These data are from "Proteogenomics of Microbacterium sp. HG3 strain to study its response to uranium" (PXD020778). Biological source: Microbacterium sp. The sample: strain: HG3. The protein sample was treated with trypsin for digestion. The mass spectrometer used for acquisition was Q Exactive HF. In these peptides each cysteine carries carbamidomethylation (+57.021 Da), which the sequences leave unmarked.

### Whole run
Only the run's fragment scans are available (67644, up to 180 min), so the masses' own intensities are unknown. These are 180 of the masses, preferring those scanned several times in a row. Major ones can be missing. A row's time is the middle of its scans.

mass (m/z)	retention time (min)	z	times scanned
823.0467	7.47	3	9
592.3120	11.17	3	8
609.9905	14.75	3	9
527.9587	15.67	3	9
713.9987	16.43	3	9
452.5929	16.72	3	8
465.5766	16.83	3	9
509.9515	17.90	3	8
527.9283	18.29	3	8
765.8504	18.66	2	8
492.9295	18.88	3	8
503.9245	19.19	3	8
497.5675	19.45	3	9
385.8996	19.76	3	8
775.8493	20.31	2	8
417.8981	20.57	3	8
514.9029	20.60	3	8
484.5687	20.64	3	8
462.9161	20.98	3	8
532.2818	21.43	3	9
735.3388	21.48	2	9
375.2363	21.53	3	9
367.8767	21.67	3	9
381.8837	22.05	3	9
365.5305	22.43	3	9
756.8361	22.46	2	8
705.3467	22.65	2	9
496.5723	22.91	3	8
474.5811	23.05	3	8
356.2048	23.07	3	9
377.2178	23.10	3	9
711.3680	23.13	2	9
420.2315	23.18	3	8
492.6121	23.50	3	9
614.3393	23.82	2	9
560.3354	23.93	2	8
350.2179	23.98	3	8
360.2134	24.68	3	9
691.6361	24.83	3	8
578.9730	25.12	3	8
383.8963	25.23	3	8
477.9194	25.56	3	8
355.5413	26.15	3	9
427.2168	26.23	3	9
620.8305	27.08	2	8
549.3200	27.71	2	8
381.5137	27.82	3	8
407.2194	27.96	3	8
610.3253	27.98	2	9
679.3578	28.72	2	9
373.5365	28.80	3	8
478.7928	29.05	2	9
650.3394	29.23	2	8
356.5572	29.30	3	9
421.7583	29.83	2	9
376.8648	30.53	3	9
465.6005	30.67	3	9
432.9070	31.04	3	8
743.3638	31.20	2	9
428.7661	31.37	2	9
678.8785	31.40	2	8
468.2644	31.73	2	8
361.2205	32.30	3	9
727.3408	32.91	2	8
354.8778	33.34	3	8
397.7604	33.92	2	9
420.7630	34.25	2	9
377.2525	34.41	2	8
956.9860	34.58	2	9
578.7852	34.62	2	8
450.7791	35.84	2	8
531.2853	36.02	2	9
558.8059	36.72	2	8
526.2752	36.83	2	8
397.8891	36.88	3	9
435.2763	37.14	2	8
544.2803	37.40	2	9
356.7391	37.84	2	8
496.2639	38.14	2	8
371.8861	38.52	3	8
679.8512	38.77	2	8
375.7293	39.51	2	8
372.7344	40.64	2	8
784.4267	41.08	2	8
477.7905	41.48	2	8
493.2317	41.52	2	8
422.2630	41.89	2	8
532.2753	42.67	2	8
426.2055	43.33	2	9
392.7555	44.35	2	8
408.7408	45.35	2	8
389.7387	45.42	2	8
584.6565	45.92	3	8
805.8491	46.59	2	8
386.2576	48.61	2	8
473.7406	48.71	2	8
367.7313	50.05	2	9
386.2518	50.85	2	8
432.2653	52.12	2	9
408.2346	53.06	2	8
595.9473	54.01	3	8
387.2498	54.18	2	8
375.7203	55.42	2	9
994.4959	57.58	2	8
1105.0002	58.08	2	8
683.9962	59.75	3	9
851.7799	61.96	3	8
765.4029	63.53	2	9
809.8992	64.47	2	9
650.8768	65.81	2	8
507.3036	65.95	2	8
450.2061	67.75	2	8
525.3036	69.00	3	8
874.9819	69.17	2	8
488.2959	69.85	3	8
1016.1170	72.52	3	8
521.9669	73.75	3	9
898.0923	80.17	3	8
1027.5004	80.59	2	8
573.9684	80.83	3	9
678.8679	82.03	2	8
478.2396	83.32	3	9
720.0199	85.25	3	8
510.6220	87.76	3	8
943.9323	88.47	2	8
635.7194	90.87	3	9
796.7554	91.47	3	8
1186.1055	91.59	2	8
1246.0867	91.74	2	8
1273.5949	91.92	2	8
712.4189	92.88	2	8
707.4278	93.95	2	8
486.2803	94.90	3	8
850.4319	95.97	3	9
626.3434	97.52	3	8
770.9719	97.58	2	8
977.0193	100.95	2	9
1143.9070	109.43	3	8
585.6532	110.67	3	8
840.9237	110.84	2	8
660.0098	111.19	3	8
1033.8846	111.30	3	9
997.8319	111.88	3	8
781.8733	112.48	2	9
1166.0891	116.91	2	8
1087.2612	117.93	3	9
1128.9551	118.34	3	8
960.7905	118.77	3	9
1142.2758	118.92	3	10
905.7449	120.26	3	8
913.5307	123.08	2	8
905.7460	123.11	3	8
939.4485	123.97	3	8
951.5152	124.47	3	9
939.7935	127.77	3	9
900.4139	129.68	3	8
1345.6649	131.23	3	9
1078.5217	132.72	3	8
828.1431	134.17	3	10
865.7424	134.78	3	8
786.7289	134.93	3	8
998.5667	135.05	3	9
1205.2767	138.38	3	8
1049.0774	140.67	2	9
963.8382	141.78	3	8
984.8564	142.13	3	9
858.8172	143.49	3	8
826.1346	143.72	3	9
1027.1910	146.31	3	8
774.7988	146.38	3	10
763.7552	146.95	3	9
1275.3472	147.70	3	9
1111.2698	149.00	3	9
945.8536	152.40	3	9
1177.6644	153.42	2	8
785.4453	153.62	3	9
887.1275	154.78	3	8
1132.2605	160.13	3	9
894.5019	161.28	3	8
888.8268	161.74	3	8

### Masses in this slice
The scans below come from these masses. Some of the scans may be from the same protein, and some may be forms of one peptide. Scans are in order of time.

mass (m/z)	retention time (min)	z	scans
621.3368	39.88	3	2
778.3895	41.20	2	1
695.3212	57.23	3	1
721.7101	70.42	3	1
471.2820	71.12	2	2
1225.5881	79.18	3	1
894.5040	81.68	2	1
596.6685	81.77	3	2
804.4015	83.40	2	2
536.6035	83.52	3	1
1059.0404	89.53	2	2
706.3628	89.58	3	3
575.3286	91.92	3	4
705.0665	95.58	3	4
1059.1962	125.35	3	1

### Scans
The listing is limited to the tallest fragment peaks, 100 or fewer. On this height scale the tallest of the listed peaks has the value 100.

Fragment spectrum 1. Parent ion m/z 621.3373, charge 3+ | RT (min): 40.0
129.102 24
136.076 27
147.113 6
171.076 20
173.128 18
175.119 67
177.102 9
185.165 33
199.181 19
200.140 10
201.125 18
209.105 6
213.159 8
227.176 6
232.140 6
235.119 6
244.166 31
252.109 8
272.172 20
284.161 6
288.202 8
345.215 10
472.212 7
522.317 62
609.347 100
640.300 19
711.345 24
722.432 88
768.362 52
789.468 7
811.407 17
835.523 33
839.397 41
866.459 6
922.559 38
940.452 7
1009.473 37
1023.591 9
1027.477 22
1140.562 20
Candidates, best first:
1. ARDEPAAGATSLLSPHLR - near certain
Peak annotations: 175.119 y1, 288.202 y2, 522.317 y4, 609.347 y5, 722.432 y6, 835.523 y7, 922.559 y8, 1023.591 y9, 472.212 b4, 640.300 b6, 711.345 b7, 768.362 b8, 839.397 b9, 940.452 b10, 1027.477 b11, 1140.562 b12, 1009.473 b11-18, 811.407 a9, 173.128 int. SL-28, 199.181 int. LL-28, 201.125 int. SL, 227.176 int. LL, 235.119 int. PH

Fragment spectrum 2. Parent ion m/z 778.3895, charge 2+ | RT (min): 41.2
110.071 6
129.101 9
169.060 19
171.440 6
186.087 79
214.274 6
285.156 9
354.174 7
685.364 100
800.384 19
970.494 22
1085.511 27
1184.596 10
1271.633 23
Candidates, best first:
1. GQVSVDGIDPGTASPR - very likely
Peak annotations: 685.364 y7, 800.384 y8, 970.494 y10, 1085.511 y11, 1184.596 y12, 1271.633 y13, 186.087 b2, 285.156 b3, 169.060 b2-17, 354.174 b4-18

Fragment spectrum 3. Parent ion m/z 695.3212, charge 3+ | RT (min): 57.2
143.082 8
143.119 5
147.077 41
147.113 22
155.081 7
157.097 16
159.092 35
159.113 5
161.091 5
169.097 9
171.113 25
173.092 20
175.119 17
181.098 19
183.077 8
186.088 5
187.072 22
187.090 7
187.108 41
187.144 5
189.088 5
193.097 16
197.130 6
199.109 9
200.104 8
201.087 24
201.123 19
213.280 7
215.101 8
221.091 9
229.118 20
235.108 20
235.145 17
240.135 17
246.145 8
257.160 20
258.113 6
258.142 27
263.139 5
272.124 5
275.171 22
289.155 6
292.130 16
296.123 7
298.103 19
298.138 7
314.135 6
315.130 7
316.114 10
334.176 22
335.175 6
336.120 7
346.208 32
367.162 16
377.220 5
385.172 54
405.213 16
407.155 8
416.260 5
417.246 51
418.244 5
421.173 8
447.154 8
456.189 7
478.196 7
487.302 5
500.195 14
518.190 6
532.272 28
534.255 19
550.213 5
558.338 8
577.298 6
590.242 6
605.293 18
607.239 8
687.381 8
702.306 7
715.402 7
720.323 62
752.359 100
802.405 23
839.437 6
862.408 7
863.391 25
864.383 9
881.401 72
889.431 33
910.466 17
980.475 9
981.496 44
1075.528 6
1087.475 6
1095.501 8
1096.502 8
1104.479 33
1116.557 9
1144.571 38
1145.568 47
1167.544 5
Candidates, best first:
1. LGYAEADPTADVEGYDAAQK - near certain
Protein: Homoserine dehydrogenase (F6W70_06435, A0AAD3ZZJ3, Microbacterium maritypicum)
Peak annotations: 147.113 y1, 275.171 y2, 346.208 y3, 417.246 y4, 532.272 y5, 752.359 y7, 881.401 y8, 980.475 y9, 1095.501 y10, 171.113 b2, 334.176 b3, 405.213 b4, 534.255 b5, 605.293 b6, 720.323 b7, 1104.479 b11, 257.160 y2-18, 258.142 y2-17, 863.391 y8-18, 702.306 b7-18, 143.119 a2, 377.220 a4, 577.298 a6, 272.124 int. AEA, 292.130 int. GYA, 296.123 int. DPT-18, 314.135 int. DPT, 336.120 int. GYD, 385.172 int. ADPT, 407.155 int. GYDA, 421.173 int. GYAE, 1096.502 y10 isotope
Apparently also in the isolation window: EADWSDEAAGALR (2+, m/z 695.82): 175.119 y1, 201.087 b2, 316.114 b3, 416.260 y4, 487.302 y5, 558.338 y6, 687.381 y7, 802.405 y8

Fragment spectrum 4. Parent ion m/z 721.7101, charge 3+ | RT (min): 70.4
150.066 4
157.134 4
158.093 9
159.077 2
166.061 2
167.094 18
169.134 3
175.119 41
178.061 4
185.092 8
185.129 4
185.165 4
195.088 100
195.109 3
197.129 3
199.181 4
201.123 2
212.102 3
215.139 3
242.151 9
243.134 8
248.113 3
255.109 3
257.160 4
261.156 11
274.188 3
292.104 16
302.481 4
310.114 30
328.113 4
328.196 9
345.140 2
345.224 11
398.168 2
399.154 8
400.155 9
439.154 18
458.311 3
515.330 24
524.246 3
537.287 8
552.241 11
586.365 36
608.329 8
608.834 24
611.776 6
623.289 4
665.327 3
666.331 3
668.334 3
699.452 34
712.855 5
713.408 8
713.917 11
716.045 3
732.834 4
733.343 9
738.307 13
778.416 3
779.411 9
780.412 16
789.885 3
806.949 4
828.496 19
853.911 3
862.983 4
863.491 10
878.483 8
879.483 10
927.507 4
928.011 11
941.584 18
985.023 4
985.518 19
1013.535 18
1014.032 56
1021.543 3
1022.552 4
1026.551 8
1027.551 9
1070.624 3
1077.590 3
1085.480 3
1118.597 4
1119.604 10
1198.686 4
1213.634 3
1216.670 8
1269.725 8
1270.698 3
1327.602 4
Candidates, best first:
1. HGDELADRAGAELELAGIAVR - near certain
Protein: Homoserine dehydrogenase (F6W70_06435, A0AAD3ZZJ3, Microbacterium maritypicum)
Peak annotations: 175.119 y1, 274.188 y2, 345.224 y3, 458.311 y4, 515.330 y5, 586.365 y6, 699.452 y7, 828.496 y8, 941.584 y9, 1070.624 y10, 1198.686 y12, 1269.725 y13, 713.408 y14^2+, 862.983 y17^2+, 927.507 y18^2+, 985.023 y19^2+, 1013.535 y20^2+, 195.088 b2, 310.114 b3, 439.154 b4, 552.241 b5, 738.307 b7, 611.776 b12^2+, 732.834 b14^2+, 158.093 y1-17, 257.160 y2-17, 328.196 y3-17, 292.104 b3-18, 167.094 a2, 524.246 a5, 157.134 int. LA-28, 185.129 int. LA, 215.139 int. EL-28, 242.151 int. LAG, 243.134 int. EL
Apparently also in the isolation window: QTDAFVLEFQGGK (2+, m/z 720.36): 261.156 y3, 345.140 b3, 665.327 y6, 778.416 y7

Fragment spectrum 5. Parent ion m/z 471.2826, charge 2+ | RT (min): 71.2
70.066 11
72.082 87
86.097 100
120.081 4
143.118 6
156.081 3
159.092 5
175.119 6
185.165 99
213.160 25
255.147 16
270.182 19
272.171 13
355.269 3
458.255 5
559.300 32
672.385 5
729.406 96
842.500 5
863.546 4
Candidates, best first:
1. VLGITWPR - near certain
Peak annotations: 175.119 y1, 272.171 y2, 458.255 y3, 559.300 y4, 672.385 y5, 729.406 y6, 213.160 b2, 270.182 b3, 255.147 y2-17, 185.165 a2, 70.066 immonium P, 72.082 immonium V, 86.097 immonium L/I, 159.092 immonium W

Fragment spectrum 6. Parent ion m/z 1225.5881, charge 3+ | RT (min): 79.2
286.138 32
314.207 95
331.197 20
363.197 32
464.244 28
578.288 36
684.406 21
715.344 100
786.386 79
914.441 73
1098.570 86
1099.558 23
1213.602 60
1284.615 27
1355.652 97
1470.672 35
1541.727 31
Candidates, best first:
1. TIVADCQTSLTELQTAQSNAADAADALQAHNTSTR isolated at M+1 - very likely
Protein: Uncharacterized protein (MLI01_16330, A0A4Y4B4S5, Microbacterium maritypicum)
Peak annotations: 363.197 y3, 464.244 y4, 578.288 y5, 715.344 y6, 786.386 y7, 914.441 y8, 1098.570 y10, 1213.602 y11, 1284.615 y12, 1355.652 y13, 1470.672 y14, 1541.727 y15, 314.207 b3, 286.138 int. VAD

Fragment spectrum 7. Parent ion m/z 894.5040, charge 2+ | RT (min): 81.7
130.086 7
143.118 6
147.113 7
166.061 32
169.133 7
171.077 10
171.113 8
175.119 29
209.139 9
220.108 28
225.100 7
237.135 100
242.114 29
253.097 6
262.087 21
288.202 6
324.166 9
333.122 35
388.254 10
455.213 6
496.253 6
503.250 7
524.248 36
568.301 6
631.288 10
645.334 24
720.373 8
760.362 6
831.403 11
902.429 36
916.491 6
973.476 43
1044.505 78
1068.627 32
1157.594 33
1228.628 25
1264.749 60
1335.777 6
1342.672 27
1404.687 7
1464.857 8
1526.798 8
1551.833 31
Candidates, best first:
1. VHSEAPVPVEELIAAVK - very likely
Peak annotations: 147.113 y1, 388.254 y4, 1068.627 y10, 1264.749 y12, 1335.777 y13, 1464.857 y14, 1551.833 y15, 237.135 b2, 324.166 b3, 524.248 b5, 720.373 b7, 916.491 b9, 130.086 y1-17, 209.139 a2, 496.253 a5, 455.213 int. PVEE, 568.301 int. PVEEL
Apparently also in the isolation window: TCALNALAAAADAAGGVDR (2+, m/z 894.44): 175.119 y1, 262.087 b2, 333.122 b3, 631.288 b6, 645.334 y7, 760.362 y8, 902.429 y10, 1044.505 y12, 1157.594 y13, 1228.628 y14, 1342.672 y15, 1526.798 y17

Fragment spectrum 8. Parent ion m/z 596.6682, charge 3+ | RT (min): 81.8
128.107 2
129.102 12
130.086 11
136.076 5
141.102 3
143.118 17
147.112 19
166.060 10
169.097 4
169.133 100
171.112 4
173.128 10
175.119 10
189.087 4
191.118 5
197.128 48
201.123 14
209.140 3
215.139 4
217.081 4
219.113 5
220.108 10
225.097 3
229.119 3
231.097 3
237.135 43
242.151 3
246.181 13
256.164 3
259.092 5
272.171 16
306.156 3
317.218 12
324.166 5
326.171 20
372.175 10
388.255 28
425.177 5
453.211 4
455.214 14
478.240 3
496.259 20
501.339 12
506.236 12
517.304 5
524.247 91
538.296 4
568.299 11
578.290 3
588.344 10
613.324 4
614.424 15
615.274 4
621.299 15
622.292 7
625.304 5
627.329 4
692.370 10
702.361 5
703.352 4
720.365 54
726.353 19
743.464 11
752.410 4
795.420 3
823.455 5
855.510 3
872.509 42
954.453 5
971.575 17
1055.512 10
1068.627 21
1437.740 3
The same neutral mass as scan 7, in a different charge state and at about the same time. The peaks in common include scan 7's b2, b3, b5, b7, y1, y4 and y10.
Candidates, best first:
1. VHSEAPVPVEELIAAVK - near certain
Peak annotations: 147.112 y1, 246.181 y2, 317.218 y3, 388.255 y4, 501.339 y5, 614.424 y6, 743.464 y7, 872.509 y8, 971.575 y9, 1068.627 y10, 237.135 b2, 324.166 b3, 453.211 b4, 524.247 b5, 621.299 b6, 720.365 b7, 129.102 y1-18, 130.086 y1-17, 306.156 b3-18, 506.236 b5-18, 702.361 b7-18, 209.140 a2, 692.370 a7, 141.102 int. AP-28, 143.118 int. AV-28, 169.097 int. AP, 169.133 int. PV-28, 171.112 int. AV, 189.087 int. SE-28, 197.128 int. PV, 201.123 int. VE-28, 217.081 int. SE, 225.097 int. HS, 229.119 int. VE, 231.097 int. EE-28, 242.151 int. AAV, 256.164 int. IAA, 259.092 int. EE, 326.171 int. PVE, 372.175 int. EEL, 425.177 int. HSEA, 455.214 int. PVEE, 568.299 int. PVEEL

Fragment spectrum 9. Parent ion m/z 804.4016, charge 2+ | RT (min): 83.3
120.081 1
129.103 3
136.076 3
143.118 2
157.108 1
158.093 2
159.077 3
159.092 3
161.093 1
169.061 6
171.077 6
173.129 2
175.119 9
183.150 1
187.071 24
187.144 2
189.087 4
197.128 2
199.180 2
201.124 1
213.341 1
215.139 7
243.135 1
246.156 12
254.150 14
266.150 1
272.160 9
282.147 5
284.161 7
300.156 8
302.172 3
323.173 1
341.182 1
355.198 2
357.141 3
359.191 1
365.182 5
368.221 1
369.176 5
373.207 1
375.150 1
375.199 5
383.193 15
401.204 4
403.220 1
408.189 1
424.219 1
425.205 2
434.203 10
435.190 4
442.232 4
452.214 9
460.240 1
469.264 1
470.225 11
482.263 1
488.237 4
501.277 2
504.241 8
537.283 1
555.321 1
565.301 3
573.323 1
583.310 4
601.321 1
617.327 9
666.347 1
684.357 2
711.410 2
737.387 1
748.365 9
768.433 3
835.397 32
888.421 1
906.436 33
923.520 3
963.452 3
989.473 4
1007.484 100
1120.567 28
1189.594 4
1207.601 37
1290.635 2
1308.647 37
Candidates, best first:
1. EGITSITASMIEEAR - near certain
Protein: Homoserine dehydrogenase (F6W70_06435, A0AAD3ZZJ3, Microbacterium maritypicum)
Peak annotations: 175.119 y1, 246.156 y2, 375.199 y3, 504.241 y4, 617.327 y5, 748.365 y6, 835.397 y7, 906.436 y8, 1007.484 y9, 1120.567 y10, 1207.601 y11, 1308.647 y12, 187.071 b2, 300.156 b3, 401.204 b4, 488.237 b5, 601.321 b6, 157.108 y1-18, 158.093 y1-17, 888.421 y8-18, 989.473 y9-18, 1189.594 y11-18, 1290.635 y12-18, 169.061 b2-18, 282.147 b3-18, 383.193 b4-18, 470.225 b5-18, 583.310 b6-18, 684.357 b7-18, 159.077 a2, 272.160 a3, 373.207 a4, 460.240 a5, 573.323 a6, 161.093 int. TS-28, 171.077 int. TS-18, 173.129 int. SI-28, 187.144 int. IT-28, 189.087 int. TS, 197.128 int. IT-18, 201.124 int. SI, 215.139 int. IT, 243.135 int. IE, 284.161 int. ITS-18, 302.172 int. ITS, 359.191 int. GITS, 403.220 int. TSIT

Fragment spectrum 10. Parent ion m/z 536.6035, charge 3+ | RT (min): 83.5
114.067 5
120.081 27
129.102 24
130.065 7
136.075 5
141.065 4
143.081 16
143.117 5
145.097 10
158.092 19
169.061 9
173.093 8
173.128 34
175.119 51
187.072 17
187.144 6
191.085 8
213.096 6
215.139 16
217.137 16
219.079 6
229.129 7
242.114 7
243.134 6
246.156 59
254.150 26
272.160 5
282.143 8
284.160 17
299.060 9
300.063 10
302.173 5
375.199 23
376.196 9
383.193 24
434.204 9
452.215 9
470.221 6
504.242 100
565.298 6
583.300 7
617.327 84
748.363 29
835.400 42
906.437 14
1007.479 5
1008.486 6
Same neutral mass as scan 9, in a different charge state and at about the same time. The peaks in common include that scan's y2, y3, y4, y5, y6, y7, y8 and y9.
Candidates, best first:
1. EGITSITASMIEEAR - near certain
Protein: Homoserine dehydrogenase (F6W70_06435, A0AAD3ZZJ3, Microbacterium maritypicum)
Peak annotations: 175.119 y1, 246.156 y2, 375.199 y3, 504.242 y4, 617.327 y5, 748.363 y6, 835.400 y7, 906.437 y8, 1007.479 y9, 187.072 b2, 158.092 y1-17, 229.129 y2-17, 169.061 b2-18, 282.143 b3-18, 383.193 b4-18, 470.221 b5-18, 272.160 a3, 145.097 int. TA-28, 173.093 int. TA, 187.144 int. IT-28, 191.085 int. SM-28, 215.139 int. IT, 219.079 int. SM, 243.134 int. IE, 284.160 int. ITS-18, 302.173 int. ITS, 1008.486 y9 isotope

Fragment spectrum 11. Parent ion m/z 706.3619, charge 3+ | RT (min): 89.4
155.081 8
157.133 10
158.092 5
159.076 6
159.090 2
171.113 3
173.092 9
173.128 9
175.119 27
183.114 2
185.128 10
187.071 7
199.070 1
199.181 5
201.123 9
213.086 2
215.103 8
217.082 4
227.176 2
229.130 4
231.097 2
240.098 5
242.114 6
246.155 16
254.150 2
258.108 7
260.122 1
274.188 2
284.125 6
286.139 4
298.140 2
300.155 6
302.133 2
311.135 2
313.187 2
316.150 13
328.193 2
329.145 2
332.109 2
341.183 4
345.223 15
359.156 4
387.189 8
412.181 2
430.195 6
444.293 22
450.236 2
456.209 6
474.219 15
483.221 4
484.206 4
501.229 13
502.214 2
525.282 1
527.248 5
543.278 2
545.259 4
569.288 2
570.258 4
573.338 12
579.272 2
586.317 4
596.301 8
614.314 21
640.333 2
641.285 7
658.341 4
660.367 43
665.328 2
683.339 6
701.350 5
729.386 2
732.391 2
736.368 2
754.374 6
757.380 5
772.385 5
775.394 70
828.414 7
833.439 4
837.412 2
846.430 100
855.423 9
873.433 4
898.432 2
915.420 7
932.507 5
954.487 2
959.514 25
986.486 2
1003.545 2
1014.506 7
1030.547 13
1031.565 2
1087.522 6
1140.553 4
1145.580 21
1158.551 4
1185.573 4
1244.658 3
Candidates, best first:
1. ATEQALSATVDALADSEVVAR - near certain
Protein: Homoserine dehydrogenase (F6W70_06435, A0AAD3ZZJ3, Microbacterium maritypicum)
Peak annotations: 175.119 y1, 246.155 y2, 345.223 y3, 444.293 y4, 573.338 y5, 660.367 y6, 775.394 y7, 846.430 y8, 959.514 y9, 1030.547 y10, 1145.580 y11, 1244.658 y12, 173.092 b2, 302.133 b3, 430.195 b4, 501.229 b5, 614.314 b6, 701.350 b7, 772.385 b8, 873.433 b9, 1087.522 b11, 1158.551 b12, 158.092 y1-17, 229.130 y2-17, 328.193 y3-17, 757.380 y7-18, 828.414 y8-18, 1014.506 y20-18^2+, 155.081 b2-18, 284.125 b3-18, 412.181 b4-18, 483.221 b5-18, 484.206 b5-17, 596.301 b6-18, 683.339 b7-18, 754.374 b8-18, 855.423 b9-18, 954.487 b10-18, 1140.553 b12-18, 586.317 a6, 157.133 int. AL-28, 159.076 int. SA, 171.113 int. VA, 173.128 int. LS-28, 183.114 int. LS-18, 185.128 int. AL, 187.071 int. DA, 199.070 int. SE-18, 201.123 int. LS, 213.086 int. TE-18, 215.103 int. VD, 217.082 int. SE, 231.097 int. TE, 240.098 int. EQ-18, 242.114 int. SAT-18, 258.108 int. EQ, 260.122 int. SAT, 286.139 int. VDA, 298.140 int. TVD-18, 300.155 int. DAL, 311.135 int. EQA-18, 313.187 int. QAL, 316.150 int. TVD, 329.145 int. EQA, 332.109 int. DSE, 359.156 int. TEQ, 387.189 int. ATVD

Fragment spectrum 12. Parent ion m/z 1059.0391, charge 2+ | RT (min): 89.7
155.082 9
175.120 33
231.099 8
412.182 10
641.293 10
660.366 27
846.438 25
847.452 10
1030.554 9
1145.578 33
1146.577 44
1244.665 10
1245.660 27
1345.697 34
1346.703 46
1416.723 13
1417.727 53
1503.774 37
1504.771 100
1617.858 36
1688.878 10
The same neutral mass as scan 11, in a different charge state and at about the same time. Recurring here: that scan's y1, y6, y8, y10, y11 and y12.
Candidates, best first:
1. ATEQALSATVDALADSEVVAR - very likely
Protein: Homoserine dehydrogenase (F6W70_06435, A0AAD3ZZJ3, Microbacterium maritypicum)
Peak annotations: 175.120 y1, 660.366 y6, 846.438 y8, 1030.554 y10, 1145.578 y11, 1244.665 y12, 1345.697 y13, 1416.723 y14, 1503.774 y15, 155.082 b2-18, 412.182 b4-18, 231.099 int. TE, 1146.577 y11 isotope, 1346.703 y13 isotope

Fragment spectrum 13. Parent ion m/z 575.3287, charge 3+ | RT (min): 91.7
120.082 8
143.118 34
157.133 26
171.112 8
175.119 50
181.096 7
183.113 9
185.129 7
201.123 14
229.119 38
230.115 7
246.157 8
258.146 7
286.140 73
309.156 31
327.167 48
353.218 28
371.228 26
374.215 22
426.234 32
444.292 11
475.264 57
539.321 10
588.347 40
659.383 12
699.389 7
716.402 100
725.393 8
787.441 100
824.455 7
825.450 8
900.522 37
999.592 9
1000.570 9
Candidates, best first:
1. LDGIPTQVLAGALTQAR - near certain
Peak annotations: 175.119 y1, 246.157 y2, 374.215 y3, 475.264 y4, 588.347 y5, 659.383 y6, 716.402 y7, 787.441 y8, 900.522 y9, 999.592 y10, 229.119 b2, 286.140 b3, 725.393 b7, 824.455 b8, 699.389 y7-17, 201.123 a2, 258.146 a3, 143.118 int. GI-28, 157.133 int. LA-28, 171.112 int. GI, 185.129 int. LA, 230.115 int. TQ, 309.156 int. PTQ-18, 327.167 int. PTQ, 426.234 int. PTQV, 539.321 int. PTQVL

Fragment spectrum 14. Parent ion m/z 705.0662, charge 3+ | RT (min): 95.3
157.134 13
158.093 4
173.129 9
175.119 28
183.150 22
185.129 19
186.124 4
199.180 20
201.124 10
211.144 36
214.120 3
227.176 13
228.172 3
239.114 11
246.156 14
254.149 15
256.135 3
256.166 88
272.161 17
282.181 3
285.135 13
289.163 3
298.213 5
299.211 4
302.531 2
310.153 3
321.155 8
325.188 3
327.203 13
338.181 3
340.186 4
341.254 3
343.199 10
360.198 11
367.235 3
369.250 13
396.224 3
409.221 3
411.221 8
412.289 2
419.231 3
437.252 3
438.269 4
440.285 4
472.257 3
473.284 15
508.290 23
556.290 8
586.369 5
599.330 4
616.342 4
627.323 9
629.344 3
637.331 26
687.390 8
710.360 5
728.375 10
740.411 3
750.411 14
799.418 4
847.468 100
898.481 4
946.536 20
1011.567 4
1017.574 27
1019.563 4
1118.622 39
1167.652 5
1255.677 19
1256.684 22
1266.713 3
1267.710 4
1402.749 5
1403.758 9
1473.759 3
Candidates, best first:
1. AAILASLAFHTAVPLEAVYR - near certain
Protein: Homoserine dehydrogenase (F6W70_06435, A0AAD3ZZJ3, Microbacterium maritypicum)
Peak annotations: 175.119 y1, 338.181 y2, 437.252 y3, 508.290 y4, 637.331 y5, 750.411 y6, 847.468 y7, 946.536 y8, 1017.574 y9, 1118.622 y10, 1255.677 y11, 1402.749 y12, 256.166 b3, 369.250 b4, 440.285 b5, 1167.652 b12, 1266.713 b13, 158.093 y1-17, 321.155 y2-17, 228.172 a3, 341.254 a4, 412.289 a5, 157.134 int. AI-28, 173.129 int. SL-28, 183.150 int. PL-28, 185.129 int. AI, 199.180 int. IL-28, 201.124 int. SL, 211.144 int. PL, 227.176 int. IL, 239.114 int. HT, 254.149 int. LAS-18, 272.161 int. LAS, 285.135 int. FH, 298.213 int. AIL, 310.153 int. HTA, 340.186 int. PLE, 343.199 int. ASLA, 409.221 int. HTAV, 411.221 int. PLEA, 419.231 int. SLAF, 1256.684 y11 isotope, 1267.710 b13 isotope

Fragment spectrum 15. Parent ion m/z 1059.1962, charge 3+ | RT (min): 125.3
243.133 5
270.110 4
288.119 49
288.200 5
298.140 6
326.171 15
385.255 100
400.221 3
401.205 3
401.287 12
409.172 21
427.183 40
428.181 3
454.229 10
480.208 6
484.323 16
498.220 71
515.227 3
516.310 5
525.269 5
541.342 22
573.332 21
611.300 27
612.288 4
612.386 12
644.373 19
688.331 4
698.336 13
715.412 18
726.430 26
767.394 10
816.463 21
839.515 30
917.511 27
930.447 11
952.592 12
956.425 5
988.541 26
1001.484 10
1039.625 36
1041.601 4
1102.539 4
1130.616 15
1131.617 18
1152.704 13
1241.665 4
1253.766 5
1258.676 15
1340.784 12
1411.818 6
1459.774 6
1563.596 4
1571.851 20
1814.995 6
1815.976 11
Candidates, best first:
1. LEPLDQAYATTEDAQASLQAAATTAAGDLIR - near certain
Peak annotations: 288.200 y2, 401.287 y3, 516.310 y4, 573.332 y5, 644.373 y6, 715.412 y7, 816.463 y8, 917.511 y9, 988.541 y10, 1130.616 y12, 1258.676 y13, 243.133 b2, 767.394 b7, 930.447 b8, 1001.484 b9, 1102.539 b10, 400.221 y8-17^2+, 1241.665 y13-17, 326.171 int. PLD, 454.229 int. PLDQ, 525.269 int. PLDQA, 688.331 int. PLDQAY, 1131.617 y12 isotope

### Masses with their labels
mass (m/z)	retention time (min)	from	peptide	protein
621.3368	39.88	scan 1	ARDEPAAGATSLLSPHLR	-
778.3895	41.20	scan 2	GQVSVDGIDPGTASPR	-
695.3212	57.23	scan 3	LGYAEADPTADVEGYDAAQK	Homoserine dehydrogenase (A0AAD3ZZJ3)
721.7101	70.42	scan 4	HGDELADRAGAELELAGIAVR	Homoserine dehydrogenase (A0AAD3ZZJ3)
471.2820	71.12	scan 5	VLGITWPR	-
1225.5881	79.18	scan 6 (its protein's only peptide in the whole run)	TIVADCQTSLTELQTAQSNAADAADALQAHNTSTR isolated at M+1	Uncharacterized protein (A0A4Y4B4S5) (rests on one peptide)
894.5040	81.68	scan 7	VHSEAPVPVEELIAAVK	-
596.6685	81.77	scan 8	VHSEAPVPVEELIAAVK	-
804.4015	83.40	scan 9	EGITSITASMIEEAR	Homoserine dehydrogenase (A0AAD3ZZJ3)
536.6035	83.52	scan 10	EGITSITASMIEEAR	Homoserine dehydrogenase (A0AAD3ZZJ3)
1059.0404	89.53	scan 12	ATEQALSATVDALADSEVVAR	Homoserine dehydrogenase (A0AAD3ZZJ3)
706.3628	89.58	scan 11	ATEQALSATVDALADSEVVAR	Homoserine dehydrogenase (A0AAD3ZZJ3)
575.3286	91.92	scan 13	LDGIPTQVLAGALTQAR	-
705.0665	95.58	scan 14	AAILASLAFHTAVPLEAVYR	Homoserine dehydrogenase (A0AAD3ZZJ3)
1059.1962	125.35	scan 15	LEPLDQAYATTEDAQASLQAAATTAAGDLIR	-

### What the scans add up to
- Scans 3, 4, 9, 10, 11, 12 and 14: 5 peptides of Homoserine dehydrogenase (F6W70_06435, A0AAD3ZZJ3, Microbacterium maritypicum). These scans cover residues 28-48, 187-241 and 404-424 of its 434 residues.